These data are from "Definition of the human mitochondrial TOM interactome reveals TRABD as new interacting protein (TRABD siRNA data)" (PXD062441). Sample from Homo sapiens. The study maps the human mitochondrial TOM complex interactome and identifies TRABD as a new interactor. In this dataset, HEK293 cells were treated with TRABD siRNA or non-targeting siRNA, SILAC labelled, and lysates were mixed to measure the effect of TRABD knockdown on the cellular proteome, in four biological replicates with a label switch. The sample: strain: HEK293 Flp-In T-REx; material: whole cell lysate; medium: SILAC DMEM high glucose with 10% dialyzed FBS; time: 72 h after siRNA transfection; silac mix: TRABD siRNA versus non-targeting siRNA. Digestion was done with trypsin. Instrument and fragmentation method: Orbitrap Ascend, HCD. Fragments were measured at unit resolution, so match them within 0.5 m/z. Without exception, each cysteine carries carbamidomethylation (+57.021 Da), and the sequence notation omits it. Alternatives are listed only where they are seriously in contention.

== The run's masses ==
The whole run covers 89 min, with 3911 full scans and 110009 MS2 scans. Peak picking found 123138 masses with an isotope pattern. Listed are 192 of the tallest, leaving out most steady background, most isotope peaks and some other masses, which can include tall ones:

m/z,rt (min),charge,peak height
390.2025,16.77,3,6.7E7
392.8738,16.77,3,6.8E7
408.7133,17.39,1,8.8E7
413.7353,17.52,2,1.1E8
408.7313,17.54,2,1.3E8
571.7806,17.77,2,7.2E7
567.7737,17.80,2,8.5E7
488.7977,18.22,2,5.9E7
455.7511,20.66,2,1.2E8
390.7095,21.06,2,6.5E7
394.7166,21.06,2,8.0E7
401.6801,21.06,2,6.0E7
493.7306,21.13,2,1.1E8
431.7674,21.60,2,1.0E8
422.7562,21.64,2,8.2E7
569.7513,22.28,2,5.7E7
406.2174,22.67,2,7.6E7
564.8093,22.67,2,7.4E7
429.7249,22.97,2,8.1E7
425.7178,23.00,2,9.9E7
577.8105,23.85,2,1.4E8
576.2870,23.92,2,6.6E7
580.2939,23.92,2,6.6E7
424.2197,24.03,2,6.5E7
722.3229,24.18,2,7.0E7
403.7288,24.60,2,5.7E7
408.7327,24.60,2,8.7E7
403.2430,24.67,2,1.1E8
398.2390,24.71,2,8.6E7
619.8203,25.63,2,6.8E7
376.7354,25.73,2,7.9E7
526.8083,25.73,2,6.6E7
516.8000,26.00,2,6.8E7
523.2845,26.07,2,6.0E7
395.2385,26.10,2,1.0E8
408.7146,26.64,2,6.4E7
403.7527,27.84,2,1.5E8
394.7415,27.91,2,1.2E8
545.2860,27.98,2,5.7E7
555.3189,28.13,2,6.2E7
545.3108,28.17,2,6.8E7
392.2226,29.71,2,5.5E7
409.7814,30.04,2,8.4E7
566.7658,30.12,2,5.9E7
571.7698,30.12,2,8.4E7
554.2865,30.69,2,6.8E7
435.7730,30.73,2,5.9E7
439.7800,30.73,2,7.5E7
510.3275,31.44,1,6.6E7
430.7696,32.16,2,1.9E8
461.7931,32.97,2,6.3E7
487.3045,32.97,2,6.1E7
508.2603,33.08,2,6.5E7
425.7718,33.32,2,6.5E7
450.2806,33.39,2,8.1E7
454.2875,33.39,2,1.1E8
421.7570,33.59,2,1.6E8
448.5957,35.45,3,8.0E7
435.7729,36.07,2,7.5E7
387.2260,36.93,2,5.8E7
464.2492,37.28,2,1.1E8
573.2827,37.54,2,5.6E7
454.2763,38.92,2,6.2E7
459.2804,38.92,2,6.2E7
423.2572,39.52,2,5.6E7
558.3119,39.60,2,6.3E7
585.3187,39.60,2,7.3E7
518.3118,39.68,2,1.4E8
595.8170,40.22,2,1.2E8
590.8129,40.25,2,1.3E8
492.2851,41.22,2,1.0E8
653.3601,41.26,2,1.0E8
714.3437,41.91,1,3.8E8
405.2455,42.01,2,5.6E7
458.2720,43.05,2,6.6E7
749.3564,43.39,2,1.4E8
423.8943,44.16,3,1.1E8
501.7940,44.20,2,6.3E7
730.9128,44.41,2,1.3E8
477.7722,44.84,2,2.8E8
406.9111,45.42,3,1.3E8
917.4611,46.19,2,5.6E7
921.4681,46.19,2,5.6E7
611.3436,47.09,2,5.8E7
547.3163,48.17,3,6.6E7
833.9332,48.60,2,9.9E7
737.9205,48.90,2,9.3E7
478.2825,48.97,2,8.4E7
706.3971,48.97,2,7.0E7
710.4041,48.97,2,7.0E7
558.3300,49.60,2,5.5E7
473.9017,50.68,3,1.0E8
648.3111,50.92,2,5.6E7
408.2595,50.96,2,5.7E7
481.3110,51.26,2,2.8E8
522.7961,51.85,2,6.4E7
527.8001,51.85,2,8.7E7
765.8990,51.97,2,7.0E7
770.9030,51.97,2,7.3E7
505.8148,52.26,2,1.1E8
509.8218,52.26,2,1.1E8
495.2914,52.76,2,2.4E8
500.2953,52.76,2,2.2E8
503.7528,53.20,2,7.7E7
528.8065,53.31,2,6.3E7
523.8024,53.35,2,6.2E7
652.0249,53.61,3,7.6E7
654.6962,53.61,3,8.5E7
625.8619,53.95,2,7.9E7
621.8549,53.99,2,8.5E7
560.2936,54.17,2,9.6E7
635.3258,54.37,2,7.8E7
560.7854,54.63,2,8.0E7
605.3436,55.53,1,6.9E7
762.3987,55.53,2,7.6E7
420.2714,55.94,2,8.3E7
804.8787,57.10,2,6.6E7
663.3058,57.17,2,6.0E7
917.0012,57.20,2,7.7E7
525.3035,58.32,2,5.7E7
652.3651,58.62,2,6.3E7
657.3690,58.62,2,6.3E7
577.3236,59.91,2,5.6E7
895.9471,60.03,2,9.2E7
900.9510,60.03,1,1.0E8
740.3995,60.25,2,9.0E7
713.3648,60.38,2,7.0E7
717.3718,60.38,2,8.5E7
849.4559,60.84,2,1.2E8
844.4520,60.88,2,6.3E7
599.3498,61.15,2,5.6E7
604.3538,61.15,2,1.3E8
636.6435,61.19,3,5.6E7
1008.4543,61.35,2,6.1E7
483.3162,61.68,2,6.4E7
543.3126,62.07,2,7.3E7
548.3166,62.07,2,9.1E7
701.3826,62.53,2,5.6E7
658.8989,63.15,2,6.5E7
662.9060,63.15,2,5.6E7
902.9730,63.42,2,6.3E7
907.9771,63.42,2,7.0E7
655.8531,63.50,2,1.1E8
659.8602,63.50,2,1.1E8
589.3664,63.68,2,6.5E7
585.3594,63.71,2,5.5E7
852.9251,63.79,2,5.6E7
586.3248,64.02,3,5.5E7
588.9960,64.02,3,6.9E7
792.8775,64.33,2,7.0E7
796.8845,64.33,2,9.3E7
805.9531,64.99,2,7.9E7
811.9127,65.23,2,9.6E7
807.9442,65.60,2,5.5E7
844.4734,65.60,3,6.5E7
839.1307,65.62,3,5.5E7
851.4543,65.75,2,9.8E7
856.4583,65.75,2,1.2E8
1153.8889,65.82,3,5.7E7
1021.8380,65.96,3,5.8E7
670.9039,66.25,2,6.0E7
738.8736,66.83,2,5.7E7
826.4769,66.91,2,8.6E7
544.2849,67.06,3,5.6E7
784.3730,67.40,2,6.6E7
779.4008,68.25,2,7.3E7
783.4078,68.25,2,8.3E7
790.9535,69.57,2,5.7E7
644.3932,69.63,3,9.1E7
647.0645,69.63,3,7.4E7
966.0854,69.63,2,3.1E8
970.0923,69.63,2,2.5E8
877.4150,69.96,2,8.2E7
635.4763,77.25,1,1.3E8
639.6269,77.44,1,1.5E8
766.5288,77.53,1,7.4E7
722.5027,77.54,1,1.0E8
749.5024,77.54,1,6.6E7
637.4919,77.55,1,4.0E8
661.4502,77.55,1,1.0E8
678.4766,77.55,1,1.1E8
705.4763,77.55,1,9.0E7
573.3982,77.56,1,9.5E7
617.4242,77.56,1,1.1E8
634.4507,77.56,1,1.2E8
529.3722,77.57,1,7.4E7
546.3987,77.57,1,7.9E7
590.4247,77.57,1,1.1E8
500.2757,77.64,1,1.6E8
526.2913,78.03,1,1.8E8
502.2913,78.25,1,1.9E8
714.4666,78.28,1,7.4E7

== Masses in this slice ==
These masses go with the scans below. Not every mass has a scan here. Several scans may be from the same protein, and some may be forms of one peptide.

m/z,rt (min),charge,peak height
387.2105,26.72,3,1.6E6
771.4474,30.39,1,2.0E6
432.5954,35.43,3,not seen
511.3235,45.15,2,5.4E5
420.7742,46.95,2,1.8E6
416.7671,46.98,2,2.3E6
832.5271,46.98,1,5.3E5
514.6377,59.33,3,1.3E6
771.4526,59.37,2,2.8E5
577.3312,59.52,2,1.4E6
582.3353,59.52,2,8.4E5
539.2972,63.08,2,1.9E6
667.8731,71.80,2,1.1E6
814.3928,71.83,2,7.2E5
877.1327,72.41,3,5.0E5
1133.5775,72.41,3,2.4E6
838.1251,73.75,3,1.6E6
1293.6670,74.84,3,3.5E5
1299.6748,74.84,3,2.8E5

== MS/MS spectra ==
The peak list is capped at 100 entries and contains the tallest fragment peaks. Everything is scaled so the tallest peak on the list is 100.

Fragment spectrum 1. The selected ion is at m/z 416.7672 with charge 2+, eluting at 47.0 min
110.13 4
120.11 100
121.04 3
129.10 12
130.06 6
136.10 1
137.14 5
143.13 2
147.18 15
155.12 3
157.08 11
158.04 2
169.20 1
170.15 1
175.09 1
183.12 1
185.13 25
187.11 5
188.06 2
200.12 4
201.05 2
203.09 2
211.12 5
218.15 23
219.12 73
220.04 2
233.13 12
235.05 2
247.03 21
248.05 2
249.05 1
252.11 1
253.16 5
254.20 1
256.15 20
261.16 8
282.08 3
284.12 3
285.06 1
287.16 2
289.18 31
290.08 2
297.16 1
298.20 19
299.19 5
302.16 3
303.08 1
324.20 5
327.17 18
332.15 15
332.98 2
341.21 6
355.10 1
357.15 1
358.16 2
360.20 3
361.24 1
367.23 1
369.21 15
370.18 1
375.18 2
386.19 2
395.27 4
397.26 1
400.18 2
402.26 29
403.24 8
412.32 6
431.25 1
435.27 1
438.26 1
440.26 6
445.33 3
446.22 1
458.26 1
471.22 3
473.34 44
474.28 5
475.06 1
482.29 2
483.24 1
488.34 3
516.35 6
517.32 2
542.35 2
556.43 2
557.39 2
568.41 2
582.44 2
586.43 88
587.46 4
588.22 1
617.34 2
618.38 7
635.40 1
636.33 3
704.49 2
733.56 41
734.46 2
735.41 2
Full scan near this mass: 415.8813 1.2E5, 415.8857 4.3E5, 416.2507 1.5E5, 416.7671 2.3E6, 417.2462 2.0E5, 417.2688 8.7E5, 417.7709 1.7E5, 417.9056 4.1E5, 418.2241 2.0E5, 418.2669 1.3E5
Proposed sequence: VFLALAAK (99%)
Matched peaks: 120.11 immonium F, 586.43 y6, 219.12 a2, 473.34 y5, 733.56 y7, 289.18 y3, 402.26 y4, 218.15 y2, 247.03 b2, 147.18 y1, 332.15 a3, 129.10 y1-H2O, 403.24 y4 isotope, 516.35 a5, 474.28 y5 isotope, 200.12 y2-H2O, 360.20 b3, 734.46 y7 isotope

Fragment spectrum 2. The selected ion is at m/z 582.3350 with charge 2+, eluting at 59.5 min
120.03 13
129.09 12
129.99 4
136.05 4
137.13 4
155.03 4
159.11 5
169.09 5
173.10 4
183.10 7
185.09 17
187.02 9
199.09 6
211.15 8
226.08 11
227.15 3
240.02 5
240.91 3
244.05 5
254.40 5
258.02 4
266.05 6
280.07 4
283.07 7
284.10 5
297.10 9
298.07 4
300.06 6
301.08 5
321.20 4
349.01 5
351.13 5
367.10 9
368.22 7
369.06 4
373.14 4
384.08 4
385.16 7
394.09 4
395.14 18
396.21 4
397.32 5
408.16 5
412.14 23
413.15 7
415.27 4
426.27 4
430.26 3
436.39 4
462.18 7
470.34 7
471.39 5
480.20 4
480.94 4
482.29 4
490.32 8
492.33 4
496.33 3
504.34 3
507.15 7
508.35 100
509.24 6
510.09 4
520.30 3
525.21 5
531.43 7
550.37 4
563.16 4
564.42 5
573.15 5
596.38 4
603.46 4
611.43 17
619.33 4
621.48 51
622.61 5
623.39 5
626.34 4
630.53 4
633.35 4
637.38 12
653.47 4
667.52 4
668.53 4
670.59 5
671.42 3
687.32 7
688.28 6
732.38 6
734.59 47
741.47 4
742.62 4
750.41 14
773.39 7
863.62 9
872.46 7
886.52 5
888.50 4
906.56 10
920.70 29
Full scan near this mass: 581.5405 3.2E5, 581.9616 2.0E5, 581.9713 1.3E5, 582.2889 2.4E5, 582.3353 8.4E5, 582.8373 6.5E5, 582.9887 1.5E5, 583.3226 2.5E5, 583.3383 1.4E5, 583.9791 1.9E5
Proposed sequence: ENGELLPILR(+10.01) (99%)
Matched peaks: 508.35 y4, 621.48 y5, 734.59 y6, 920.70 y8, 412.14 b4-H2O, 185.09 y1, 226.08 b2-H2O, 863.62 y7, 490.32 y4-H2O, 283.07 b3-H2O, 509.24 y4 isotope, 622.61 y5 isotope, 244.05 b2, 430.26 b4

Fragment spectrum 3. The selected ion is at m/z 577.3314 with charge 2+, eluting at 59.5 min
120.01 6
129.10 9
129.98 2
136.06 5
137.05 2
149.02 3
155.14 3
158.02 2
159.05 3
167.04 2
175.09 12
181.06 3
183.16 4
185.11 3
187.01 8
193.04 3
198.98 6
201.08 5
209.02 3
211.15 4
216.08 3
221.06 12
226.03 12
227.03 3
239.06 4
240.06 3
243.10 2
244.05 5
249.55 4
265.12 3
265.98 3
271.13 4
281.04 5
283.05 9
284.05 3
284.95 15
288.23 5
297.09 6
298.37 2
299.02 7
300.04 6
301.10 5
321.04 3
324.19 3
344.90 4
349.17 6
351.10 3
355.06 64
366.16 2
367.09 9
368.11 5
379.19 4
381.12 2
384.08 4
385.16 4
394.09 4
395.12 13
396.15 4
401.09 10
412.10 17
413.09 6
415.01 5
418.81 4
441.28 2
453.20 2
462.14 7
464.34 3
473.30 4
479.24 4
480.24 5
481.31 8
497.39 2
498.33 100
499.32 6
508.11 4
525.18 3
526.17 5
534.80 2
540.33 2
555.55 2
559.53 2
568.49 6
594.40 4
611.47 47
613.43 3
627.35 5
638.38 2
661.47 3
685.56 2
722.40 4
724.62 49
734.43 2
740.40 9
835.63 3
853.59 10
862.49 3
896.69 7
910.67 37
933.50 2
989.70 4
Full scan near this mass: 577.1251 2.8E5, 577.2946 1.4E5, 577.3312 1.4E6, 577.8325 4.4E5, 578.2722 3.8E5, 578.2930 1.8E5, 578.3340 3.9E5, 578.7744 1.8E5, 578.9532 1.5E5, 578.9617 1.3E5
Compared with scan 2, the neutral mass is about 10.01 Da lighter. The peaks in common include scan 2's b2. Shifted by that mass: that scan's y1 to 175.09, y4 to 498.33, y5 to 611.47, y6 to 724.62, y7 to 853.59.
Proposed sequence: ENGELLPILR (99%)
Matched peaks: 498.33 y4, 724.62 y6, 611.47 y5, 910.67 y8, 412.10 b4-H2O, 175.09 y1, 226.03 b2-H2O, 401.09 y3, 853.59 y7, 283.05 b3-H2O, 499.32 y4 isotope, 244.05 b2, 288.23 y2, 216.08 a2, 638.38 b6-H2O

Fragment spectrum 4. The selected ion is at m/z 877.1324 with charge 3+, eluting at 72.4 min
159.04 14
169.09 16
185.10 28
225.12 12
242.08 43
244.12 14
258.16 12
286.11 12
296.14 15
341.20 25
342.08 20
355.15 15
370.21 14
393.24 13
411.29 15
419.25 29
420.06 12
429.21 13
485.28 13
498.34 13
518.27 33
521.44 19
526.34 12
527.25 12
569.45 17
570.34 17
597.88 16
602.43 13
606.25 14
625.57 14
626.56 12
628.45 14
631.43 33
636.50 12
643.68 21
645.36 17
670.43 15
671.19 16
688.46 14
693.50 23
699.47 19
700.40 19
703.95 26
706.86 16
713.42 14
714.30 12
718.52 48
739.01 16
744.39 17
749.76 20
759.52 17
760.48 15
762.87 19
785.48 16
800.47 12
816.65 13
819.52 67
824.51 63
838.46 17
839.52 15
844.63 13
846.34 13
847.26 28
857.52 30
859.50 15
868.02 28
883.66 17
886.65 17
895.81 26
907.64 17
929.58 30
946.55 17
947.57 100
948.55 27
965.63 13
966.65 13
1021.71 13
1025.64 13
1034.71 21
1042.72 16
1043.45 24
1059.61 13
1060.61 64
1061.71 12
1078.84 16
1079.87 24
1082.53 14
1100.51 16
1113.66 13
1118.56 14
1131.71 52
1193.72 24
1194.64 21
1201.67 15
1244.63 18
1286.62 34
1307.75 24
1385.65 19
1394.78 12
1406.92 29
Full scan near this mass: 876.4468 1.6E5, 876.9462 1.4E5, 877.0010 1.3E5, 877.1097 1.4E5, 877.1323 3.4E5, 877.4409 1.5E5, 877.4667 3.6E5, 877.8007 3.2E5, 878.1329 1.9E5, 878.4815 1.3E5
Proposed sequence: GLGQECVLSSSPAVLALQTSLVFSR(+10.01) (99%)
Matched peaks: 947.57 y8, 819.52 y7, 1060.61 y9, 1131.71 y10, 718.52 y6, 1286.62 b13, 518.27 y4, 631.43 y5, 857.52 b8, 929.58 y8-H2O, 419.25 y3, 185.10 y1, 948.55 y8 isotope, 693.50 b14++, 700.40 y6-H2O, 1385.65 b14, 1244.63 y11, 645.36 b6, 744.39 b7, 785.48 b16++, 1100.51 b11-H2O, 1201.67 y22++, 1118.56 b11, 485.28 b5, 1113.66 y10-H2O, 1061.71 y9 isotope

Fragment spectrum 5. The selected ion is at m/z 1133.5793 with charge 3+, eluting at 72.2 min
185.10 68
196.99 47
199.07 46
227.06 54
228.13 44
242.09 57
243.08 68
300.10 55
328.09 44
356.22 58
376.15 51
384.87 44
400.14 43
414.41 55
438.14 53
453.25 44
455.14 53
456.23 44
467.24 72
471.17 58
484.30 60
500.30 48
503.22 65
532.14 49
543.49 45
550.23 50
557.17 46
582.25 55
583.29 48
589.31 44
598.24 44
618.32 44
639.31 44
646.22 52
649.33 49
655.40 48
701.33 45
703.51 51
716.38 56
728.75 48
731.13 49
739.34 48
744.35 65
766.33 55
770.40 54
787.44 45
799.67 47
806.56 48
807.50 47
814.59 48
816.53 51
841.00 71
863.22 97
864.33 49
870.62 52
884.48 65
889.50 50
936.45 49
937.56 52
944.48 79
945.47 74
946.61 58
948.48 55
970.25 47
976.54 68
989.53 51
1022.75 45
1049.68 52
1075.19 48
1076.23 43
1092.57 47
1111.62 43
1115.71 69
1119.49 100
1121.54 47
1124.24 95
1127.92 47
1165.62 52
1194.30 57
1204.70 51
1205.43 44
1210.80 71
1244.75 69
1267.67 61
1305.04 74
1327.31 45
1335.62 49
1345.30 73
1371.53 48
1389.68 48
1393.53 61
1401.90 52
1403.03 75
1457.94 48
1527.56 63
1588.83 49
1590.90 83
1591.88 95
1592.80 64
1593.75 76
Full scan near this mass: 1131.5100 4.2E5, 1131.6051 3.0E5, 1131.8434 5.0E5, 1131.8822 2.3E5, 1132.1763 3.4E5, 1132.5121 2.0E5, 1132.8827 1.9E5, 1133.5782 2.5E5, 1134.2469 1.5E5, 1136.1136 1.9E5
Proposed sequence: QILEILNSTGVEYETFDILEDEEVR(+10.01)QGLK(+8.01) (30%); anything else (70%)
Matched peaks: 1345.30 y23++, 1244.75 y21++, 976.54 y8, 484.30 b4, 1194.30 y20++, 242.09 b2, 1401.90 y24++, 1165.62 y19++, 970.25 y16++, 1127.92 prec-H2O+++, 453.25 y4

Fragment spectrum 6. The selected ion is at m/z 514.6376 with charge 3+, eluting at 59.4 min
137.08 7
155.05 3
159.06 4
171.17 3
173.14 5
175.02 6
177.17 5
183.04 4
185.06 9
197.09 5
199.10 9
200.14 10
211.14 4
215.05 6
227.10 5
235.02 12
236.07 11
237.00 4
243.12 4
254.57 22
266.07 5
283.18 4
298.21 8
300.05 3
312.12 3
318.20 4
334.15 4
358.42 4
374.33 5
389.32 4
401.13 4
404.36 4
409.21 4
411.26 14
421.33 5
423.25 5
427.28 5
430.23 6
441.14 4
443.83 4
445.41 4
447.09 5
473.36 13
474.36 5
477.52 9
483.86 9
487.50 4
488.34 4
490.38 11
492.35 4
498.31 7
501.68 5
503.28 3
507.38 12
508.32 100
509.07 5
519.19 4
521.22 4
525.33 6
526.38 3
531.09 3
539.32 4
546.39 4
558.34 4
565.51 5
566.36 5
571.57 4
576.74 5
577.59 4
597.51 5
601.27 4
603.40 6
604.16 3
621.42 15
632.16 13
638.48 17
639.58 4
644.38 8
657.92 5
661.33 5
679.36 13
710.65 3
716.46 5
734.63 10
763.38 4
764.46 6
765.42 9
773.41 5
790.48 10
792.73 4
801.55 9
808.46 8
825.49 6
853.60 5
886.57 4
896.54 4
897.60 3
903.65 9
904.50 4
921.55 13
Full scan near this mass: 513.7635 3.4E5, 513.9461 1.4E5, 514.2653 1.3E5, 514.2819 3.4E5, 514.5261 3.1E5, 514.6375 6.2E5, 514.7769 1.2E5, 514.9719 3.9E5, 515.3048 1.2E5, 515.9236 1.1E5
Against scan 2, this peptide measures about 378.24 Da heavier. Shared peaks include scan 2's y1, y5 and y6. Moved by the same mass: that scan's b4 to 808.46 (b7 here).
Proposed sequence: ELK(+8.01)ENGELLPILR(+10.01) (99%)
Matched peaks: 508.32 y4 or b4, 254.57 b4++ or y4++, 621.42 y5, 411.26 y3, 679.36 b6 or b12++, 921.55 b8, 490.38 y4-H2O, 734.63 y6, 185.06 y1, 298.21 y2, 808.46 b7, 243.12 b2

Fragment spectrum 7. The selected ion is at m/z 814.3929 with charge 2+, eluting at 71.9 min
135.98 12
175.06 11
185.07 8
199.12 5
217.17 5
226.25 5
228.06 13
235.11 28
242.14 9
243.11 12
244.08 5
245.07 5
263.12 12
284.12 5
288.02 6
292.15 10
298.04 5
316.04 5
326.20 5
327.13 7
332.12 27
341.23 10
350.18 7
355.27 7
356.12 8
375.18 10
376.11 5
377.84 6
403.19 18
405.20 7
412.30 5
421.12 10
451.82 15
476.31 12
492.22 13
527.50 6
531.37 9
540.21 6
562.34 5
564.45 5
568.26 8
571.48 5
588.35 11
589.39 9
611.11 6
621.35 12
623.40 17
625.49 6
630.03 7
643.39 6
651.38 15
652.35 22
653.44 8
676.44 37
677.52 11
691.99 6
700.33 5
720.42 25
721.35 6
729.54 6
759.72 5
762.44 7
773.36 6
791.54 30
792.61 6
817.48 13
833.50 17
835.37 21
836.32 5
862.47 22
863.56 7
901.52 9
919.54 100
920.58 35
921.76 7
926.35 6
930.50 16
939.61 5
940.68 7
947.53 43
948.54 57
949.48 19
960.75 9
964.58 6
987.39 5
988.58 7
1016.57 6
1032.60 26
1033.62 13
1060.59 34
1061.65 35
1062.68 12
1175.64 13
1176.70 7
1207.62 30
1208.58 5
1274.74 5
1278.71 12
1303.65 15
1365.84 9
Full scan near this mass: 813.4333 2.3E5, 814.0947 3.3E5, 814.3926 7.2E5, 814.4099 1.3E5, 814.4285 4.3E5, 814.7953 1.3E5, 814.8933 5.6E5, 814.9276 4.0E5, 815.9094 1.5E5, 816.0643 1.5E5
Proposed sequence: DFSAFINLVEFCR(+10.01) (99%)
Matched peaks: 947.53 y7, 1060.59 y8, 1207.62 y9, 235.11 a2, 332.12 b3-H2O, 720.42 y5, 403.19 b4-H2O, 833.50 y6, 930.50 y7-NH3, 492.22 y3, 1278.71 y10, 621.35 y4, 263.12 b2, 421.12 b4, 1365.84 y11, 568.26 b5, 185.07 y1, 327.13 y2-H2O, 350.18 b3, 540.21 a5, 721.35 y5 isotope, 1208.58 y9 isotope

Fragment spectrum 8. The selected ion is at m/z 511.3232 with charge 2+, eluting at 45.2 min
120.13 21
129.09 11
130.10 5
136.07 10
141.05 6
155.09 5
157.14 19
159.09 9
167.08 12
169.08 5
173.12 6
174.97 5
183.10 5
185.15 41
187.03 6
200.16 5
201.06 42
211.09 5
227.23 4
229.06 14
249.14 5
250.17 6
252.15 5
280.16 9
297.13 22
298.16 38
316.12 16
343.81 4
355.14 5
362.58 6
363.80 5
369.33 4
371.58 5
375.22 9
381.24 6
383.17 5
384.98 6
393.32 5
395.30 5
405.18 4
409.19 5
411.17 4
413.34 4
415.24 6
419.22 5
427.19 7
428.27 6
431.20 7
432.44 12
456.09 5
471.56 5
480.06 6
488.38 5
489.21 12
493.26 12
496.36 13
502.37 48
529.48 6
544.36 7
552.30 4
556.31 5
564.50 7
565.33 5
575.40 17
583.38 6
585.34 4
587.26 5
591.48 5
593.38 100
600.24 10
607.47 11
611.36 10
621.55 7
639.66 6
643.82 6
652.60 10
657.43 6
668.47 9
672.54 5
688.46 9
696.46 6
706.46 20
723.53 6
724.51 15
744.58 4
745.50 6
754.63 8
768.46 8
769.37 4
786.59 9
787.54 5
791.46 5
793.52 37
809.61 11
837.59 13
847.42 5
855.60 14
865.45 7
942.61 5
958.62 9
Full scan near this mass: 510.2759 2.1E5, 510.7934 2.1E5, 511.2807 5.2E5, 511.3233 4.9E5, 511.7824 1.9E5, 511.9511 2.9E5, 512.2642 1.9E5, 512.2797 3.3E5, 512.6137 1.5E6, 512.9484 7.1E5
Proposed sequence: R(+10.01)TFPVLLR(+10.01) (98%)
Matched peaks: 593.38 b5-H2O, 502.37 prec-H2O++, 185.15 y1, 298.16 y2, 120.13 immonium F, 706.46 b6-H2O, 724.51 b6, 855.60 y7, 837.59 b7, 167.08 y1-H2O, 607.47 y5, 809.61 a7, 611.36 b5, 280.16 y2-H2O, 754.63 y6, 250.17 b2-H2O, 415.24 b3, 393.32 y3-H2O

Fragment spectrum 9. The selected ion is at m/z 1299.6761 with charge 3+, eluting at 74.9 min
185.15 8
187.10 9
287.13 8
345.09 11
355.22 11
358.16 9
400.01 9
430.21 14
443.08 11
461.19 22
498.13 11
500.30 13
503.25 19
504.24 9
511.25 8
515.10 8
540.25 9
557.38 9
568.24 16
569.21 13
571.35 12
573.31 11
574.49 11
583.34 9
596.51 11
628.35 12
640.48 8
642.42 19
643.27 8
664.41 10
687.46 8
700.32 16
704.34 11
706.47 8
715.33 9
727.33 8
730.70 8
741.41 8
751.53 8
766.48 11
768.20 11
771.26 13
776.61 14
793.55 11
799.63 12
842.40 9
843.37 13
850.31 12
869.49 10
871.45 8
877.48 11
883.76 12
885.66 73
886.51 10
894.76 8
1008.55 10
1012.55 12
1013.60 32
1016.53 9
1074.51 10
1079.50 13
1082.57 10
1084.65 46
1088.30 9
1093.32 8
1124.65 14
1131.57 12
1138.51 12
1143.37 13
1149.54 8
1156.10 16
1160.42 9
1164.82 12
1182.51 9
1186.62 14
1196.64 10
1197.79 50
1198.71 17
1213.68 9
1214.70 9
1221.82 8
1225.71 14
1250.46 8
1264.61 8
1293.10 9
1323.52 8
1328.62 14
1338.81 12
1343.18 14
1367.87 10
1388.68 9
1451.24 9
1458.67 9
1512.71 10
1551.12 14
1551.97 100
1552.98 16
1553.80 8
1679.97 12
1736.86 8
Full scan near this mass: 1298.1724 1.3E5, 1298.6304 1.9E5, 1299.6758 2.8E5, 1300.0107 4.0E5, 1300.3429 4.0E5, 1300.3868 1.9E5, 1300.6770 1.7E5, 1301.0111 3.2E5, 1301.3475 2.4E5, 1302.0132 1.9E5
Proposed sequence: DVLK(+8.01)EEGVSFLINTFEGGGCGQPSGILAQPTLLYLR(+10.01) (90%)
Matched peaks: 1551.97 y14, 885.66 y7, 1197.79 y10, 1084.65 y9, 1013.60 y8, 461.19 y3, 1198.71 y10 isotope, 1552.98 y14 isotope, 1225.71 b11, 776.61 y14++, 1338.81 b12, 1679.97 y15, 574.49 y4, 886.51 y7 isotope, 1367.87 y12, 187.10 a2, 687.46 y5, 185.15 y1

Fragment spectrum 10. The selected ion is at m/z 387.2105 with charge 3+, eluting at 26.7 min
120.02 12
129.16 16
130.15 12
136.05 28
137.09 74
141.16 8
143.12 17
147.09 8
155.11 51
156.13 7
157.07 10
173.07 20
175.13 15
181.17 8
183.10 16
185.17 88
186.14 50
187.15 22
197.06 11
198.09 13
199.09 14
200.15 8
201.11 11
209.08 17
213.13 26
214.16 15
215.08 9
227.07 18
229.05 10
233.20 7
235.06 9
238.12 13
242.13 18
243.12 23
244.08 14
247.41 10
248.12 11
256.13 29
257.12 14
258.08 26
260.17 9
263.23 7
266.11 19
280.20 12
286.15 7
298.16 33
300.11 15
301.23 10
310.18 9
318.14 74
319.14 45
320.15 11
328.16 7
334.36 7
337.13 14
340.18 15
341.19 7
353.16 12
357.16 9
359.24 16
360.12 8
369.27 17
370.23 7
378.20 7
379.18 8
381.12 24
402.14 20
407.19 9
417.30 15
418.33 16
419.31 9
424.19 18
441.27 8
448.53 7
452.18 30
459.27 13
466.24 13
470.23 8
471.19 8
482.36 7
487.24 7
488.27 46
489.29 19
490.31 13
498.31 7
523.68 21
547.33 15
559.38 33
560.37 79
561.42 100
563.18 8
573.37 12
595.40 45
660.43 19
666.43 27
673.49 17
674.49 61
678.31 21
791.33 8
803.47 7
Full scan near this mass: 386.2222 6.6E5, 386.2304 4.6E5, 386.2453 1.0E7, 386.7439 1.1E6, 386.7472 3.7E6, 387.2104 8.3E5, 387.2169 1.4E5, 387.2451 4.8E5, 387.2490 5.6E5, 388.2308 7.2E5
Proposed sequence: LDGAHAPELTK(+8.01) (99%)
Matched peaks: 185.17 y3++, 137.09 y1-H2O, 155.11 y1, 595.40 y5, 298.16 y5++, 256.13 y2, 666.43 y6, 258.08 a3, 523.68 y10++, 402.14 y7++, 369.27 y3, 466.24 y9++, 201.11 a2, 229.05 b2, 357.16 b4, 791.33 b8, 498.31 y4, 286.15 b3, 803.47 y7

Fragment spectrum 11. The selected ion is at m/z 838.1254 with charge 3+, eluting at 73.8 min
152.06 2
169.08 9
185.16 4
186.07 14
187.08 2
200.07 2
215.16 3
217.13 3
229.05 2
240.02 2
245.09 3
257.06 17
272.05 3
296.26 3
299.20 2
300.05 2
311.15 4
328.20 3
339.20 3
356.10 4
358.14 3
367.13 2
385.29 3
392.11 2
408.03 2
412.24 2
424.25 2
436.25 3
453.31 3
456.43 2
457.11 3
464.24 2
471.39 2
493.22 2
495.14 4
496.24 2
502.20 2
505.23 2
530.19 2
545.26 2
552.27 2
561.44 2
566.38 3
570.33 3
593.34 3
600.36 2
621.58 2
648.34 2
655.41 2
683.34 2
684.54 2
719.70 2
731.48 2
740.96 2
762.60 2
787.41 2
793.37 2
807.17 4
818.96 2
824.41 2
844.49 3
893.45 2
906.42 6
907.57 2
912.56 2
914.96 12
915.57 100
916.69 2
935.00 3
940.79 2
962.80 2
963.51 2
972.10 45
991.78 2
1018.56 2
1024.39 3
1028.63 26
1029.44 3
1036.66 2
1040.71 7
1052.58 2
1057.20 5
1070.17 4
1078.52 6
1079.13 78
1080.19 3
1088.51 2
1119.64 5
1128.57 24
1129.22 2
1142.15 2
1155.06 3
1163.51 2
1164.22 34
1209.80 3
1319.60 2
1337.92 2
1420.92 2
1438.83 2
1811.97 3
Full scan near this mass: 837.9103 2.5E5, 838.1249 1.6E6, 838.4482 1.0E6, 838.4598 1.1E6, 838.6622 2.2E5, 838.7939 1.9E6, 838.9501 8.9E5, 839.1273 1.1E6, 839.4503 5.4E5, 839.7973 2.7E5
Proposed sequence: GQAVTLLPFFTSLTGGSLEELR(+10.01)R(+10.01) (99%)
Matched peaks: 915.57 y16++, 1079.13 y19++, 972.10 y17++, 1164.22 y21++, 1028.63 y18++, 1128.57 y20++, 257.06 b3, 186.07 b2, 169.08 b2-NH3, 185.16 y1, 356.10 b4, 339.20 b4-NH3, 1811.97 y16-H2O, 593.34 y4, 457.11 b5, 570.33 b6, 552.27 b6-H2O, 1018.56 y9-H2O, 683.34 b7, 793.37 y14++, 1438.83 y13

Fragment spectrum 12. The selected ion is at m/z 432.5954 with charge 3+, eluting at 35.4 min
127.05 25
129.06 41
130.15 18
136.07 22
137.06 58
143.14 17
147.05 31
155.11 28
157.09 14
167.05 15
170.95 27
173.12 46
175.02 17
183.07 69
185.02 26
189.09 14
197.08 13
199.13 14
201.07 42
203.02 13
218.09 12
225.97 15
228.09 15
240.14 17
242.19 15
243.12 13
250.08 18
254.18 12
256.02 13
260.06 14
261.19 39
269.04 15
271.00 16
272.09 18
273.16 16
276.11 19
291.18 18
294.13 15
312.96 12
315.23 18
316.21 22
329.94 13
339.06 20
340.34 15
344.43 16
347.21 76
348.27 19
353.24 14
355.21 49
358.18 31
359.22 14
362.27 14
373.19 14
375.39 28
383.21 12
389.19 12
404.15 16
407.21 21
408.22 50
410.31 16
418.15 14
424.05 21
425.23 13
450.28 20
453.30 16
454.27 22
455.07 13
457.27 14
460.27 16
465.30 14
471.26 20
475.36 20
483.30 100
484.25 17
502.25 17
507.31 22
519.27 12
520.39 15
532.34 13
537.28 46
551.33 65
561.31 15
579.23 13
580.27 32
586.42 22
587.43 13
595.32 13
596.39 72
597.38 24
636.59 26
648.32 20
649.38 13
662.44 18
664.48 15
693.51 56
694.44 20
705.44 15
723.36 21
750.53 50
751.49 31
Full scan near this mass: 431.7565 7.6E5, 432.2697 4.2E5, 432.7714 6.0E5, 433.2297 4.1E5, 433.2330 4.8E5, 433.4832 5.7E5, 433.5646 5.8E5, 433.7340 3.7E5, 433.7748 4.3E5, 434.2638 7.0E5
Proposed sequence: unknown

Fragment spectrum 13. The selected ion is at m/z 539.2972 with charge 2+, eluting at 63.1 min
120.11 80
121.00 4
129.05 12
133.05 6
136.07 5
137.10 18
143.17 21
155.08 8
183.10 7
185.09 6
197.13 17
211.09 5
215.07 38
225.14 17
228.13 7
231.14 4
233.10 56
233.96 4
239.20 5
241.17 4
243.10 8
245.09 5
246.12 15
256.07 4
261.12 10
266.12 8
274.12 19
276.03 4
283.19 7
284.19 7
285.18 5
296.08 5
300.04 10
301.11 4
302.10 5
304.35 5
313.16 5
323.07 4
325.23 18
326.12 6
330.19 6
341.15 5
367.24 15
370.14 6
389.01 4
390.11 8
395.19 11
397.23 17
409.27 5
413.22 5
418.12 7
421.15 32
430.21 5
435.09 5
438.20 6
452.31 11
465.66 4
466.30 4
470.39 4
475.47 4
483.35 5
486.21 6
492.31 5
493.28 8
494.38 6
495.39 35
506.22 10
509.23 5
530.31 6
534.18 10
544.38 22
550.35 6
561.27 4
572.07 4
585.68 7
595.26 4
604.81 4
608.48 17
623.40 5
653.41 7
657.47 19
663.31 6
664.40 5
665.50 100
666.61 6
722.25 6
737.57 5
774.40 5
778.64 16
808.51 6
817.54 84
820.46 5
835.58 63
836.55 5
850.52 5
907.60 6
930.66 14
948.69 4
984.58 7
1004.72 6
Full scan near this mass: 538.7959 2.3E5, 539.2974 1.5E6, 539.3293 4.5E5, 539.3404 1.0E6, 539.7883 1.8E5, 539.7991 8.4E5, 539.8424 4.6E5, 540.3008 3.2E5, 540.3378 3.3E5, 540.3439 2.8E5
Proposed sequence: FLCIFLEK(+8.01) (99%)
Matched peaks: 817.54 y6, 233.10 a2, 421.15 b3, 544.38 y4, 657.47 y5, 137.10 y1-H2O, 397.23 y3, 930.66 y7, 261.12 b2, 534.18 b4, 155.08 y1, 243.10 b2-H2O, 284.19 y2, 663.31 b5-H2O

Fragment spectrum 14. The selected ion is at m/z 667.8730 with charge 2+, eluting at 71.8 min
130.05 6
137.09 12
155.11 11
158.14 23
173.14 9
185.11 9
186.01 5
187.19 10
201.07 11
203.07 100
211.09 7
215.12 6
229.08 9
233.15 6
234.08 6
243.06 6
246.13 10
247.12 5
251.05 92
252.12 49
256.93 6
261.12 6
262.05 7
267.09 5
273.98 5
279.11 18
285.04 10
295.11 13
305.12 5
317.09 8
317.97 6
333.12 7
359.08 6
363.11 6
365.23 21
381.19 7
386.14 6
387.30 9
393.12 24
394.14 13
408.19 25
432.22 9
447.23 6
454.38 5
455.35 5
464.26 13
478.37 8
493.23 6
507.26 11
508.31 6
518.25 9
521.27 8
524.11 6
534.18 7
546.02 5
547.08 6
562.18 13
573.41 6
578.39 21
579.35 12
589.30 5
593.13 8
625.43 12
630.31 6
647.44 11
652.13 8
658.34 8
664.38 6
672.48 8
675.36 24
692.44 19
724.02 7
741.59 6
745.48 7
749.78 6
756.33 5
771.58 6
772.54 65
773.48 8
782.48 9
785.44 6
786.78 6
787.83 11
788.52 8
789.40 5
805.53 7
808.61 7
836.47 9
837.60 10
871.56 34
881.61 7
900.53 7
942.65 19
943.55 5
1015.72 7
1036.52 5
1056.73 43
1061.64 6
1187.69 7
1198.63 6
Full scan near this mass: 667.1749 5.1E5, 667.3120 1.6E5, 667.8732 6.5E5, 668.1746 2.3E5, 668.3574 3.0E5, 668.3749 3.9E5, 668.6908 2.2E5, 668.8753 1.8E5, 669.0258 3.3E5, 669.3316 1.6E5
Proposed sequence: FMNAVFFLLPK(+8.01) (99%)
Matched peaks: 251.05 a2, 772.54 y6, 1056.73 y9, 871.56 y7, 393.12 b3, 365.23 y3, 942.65 y8, 279.11 b2, 464.26 b4, 137.09 y1-H2O, 625.43 y5, 155.11 y1, 478.37 y4, 773.48 y6 isotope, 1187.69 y10, 234.08 y2-H2O, 447.23 b4-NH3, 261.12 b2-H2O, 943.55 y8 isotope

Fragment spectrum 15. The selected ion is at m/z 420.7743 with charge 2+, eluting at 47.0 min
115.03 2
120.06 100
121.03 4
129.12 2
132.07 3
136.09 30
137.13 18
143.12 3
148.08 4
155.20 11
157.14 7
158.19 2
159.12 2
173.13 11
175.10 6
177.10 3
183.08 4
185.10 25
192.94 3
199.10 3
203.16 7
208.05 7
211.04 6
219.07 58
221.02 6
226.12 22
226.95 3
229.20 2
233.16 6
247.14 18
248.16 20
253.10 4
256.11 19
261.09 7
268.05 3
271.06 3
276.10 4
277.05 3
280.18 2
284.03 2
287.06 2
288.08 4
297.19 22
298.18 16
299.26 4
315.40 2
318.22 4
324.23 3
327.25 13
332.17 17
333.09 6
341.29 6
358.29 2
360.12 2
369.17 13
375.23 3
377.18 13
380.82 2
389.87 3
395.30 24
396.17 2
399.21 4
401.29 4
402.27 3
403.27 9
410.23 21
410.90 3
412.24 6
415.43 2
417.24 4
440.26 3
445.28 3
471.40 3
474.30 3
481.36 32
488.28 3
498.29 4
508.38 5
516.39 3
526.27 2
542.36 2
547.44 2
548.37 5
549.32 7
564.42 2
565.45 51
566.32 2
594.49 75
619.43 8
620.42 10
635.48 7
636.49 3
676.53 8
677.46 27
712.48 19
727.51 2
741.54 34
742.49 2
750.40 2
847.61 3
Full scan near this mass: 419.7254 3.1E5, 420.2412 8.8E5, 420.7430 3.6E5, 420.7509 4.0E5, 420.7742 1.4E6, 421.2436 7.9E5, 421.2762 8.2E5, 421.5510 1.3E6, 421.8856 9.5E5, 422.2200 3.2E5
Compared with scan 1, the neutral mass is about 8.01 Da heavier. The peaks in common include that scan's b2. Shifted by that mass: that scan's y1 to 155.20, y2 to 226.12, y3 to 297.19, y4 to 410.23, y5 to 481.36.
Proposed sequence: VFLALAAK(+8.01) (99%)
Matched peaks: 120.06 immonium F, 594.49 y6, 219.07 a2, 741.54 y7, 481.36 y5, 297.19 y3, 226.12 y2, 410.23 y4, 247.14 b2, 332.17 a3, 155.20 y1, 403.27 a4, 229.20 b2-H2O, 742.49 y7 isotope

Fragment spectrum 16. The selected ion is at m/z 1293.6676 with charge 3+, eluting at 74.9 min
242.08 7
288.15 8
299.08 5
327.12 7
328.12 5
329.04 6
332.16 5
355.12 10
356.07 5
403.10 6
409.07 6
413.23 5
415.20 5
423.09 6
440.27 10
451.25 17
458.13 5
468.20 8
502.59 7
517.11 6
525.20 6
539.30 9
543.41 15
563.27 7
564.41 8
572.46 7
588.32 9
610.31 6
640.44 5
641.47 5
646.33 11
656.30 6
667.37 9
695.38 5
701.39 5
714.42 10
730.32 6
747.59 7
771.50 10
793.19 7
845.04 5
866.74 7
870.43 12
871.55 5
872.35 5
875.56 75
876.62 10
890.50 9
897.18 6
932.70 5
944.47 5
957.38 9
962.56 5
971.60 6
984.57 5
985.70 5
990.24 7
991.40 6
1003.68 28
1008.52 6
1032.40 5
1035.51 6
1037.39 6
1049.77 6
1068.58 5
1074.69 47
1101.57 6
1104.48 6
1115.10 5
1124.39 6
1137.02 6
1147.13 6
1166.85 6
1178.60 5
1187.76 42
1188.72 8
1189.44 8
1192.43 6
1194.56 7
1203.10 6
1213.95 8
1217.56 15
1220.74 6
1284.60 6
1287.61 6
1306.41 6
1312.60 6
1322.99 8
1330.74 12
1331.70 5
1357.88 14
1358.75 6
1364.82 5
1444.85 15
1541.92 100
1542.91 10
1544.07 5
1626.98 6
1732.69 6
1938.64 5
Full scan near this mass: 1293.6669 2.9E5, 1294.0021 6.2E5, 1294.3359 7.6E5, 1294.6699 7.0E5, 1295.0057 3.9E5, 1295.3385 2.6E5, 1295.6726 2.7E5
Proposed sequence: DVLKEEGVSFLINTFEGGGCGQPSGILAQPTLLYLR (99%)
Matched peaks: 1541.92 y14, 875.56 y7, 1074.69 y9, 1187.76 y10, 1003.68 y8, 451.25 y3, 1444.85 y13, 1357.88 y12, 1330.74 b12, 870.43 b8, 876.62 y7 isotope, 714.42 b6, 771.50 b7 or y14++, 1542.91 y14 isotope, 957.38 b9, 1188.72 y10 isotope, 288.15 y2, 564.41 y4, 1358.75 y12 isotope, 985.70 y8-H2O, 871.55 b8 isotope

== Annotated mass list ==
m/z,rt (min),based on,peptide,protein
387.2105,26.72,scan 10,LDGAHAPELTK(+8.01),GLRX3
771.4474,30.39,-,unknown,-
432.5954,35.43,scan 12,unknown,-
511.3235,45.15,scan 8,R(+10.01)TFPVLLR(+10.01),PRKDC
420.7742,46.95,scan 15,VFLALAAK(+8.01),PRKDC
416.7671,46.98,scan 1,VFLALAAK,PRKDC
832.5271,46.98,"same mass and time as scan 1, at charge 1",VFLALAAK,PRKDC
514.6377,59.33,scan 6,ELK(+8.01)ENGELLPILR(+10.01),GLRX3
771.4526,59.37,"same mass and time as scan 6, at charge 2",ELK(+8.01)ENGELLPILR(+10.01),GLRX3
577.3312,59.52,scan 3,ENGELLPILR,GLRX3
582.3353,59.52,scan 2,ENGELLPILR(+10.01),GLRX3
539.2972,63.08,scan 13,FLCIFLEK(+8.01),PRKDC
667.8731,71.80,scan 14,FMNAVFFLLPK(+8.01),PRKDC
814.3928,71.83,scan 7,DFSAFINLVEFCR(+10.01),PRKDC
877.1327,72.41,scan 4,GLGQECVLSSSPAVLALQTSLVFSR(+10.01),PRKDC
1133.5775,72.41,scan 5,QILEILNSTGVEYETFDILEDEEVR(+10.01)QGLK(+8.01) (only a guess),"GLRX3, if the peptide is right"
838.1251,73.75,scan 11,GQAVTLLPFFTSLTGGSLEELR(+10.01)R(+10.01),PRKDC
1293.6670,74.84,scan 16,DVLKEEGVSFLINTFEGGGCGQPSGILAQPTLLYLR,PRKDC
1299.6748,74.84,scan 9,DVLK(+8.01)EEGVSFLINTFEGGGCGQPSGILAQPTLLYLR(+10.01),PRKDC

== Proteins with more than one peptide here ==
- Scans 1, 4, 7, 8, 9, 11, 13, 14, 15 and 16: 8 peptides of DNA-dependent protein kinase catalytic subunit (PRKDC, P78527). These scans cover residues 37-61, 88-95, 464-471, 619-631, 964-971, 1210-1245, 1690-1712 and 2378-2388 of its 4128 residues.
- Scans 2, 3, 6 and 10: 3 peptides of Glutaredoxin-3 (GLRX3, O76003). These scans cover residues 100-110 and 320-332 of its 335 residues. Scan 5 may belong here too.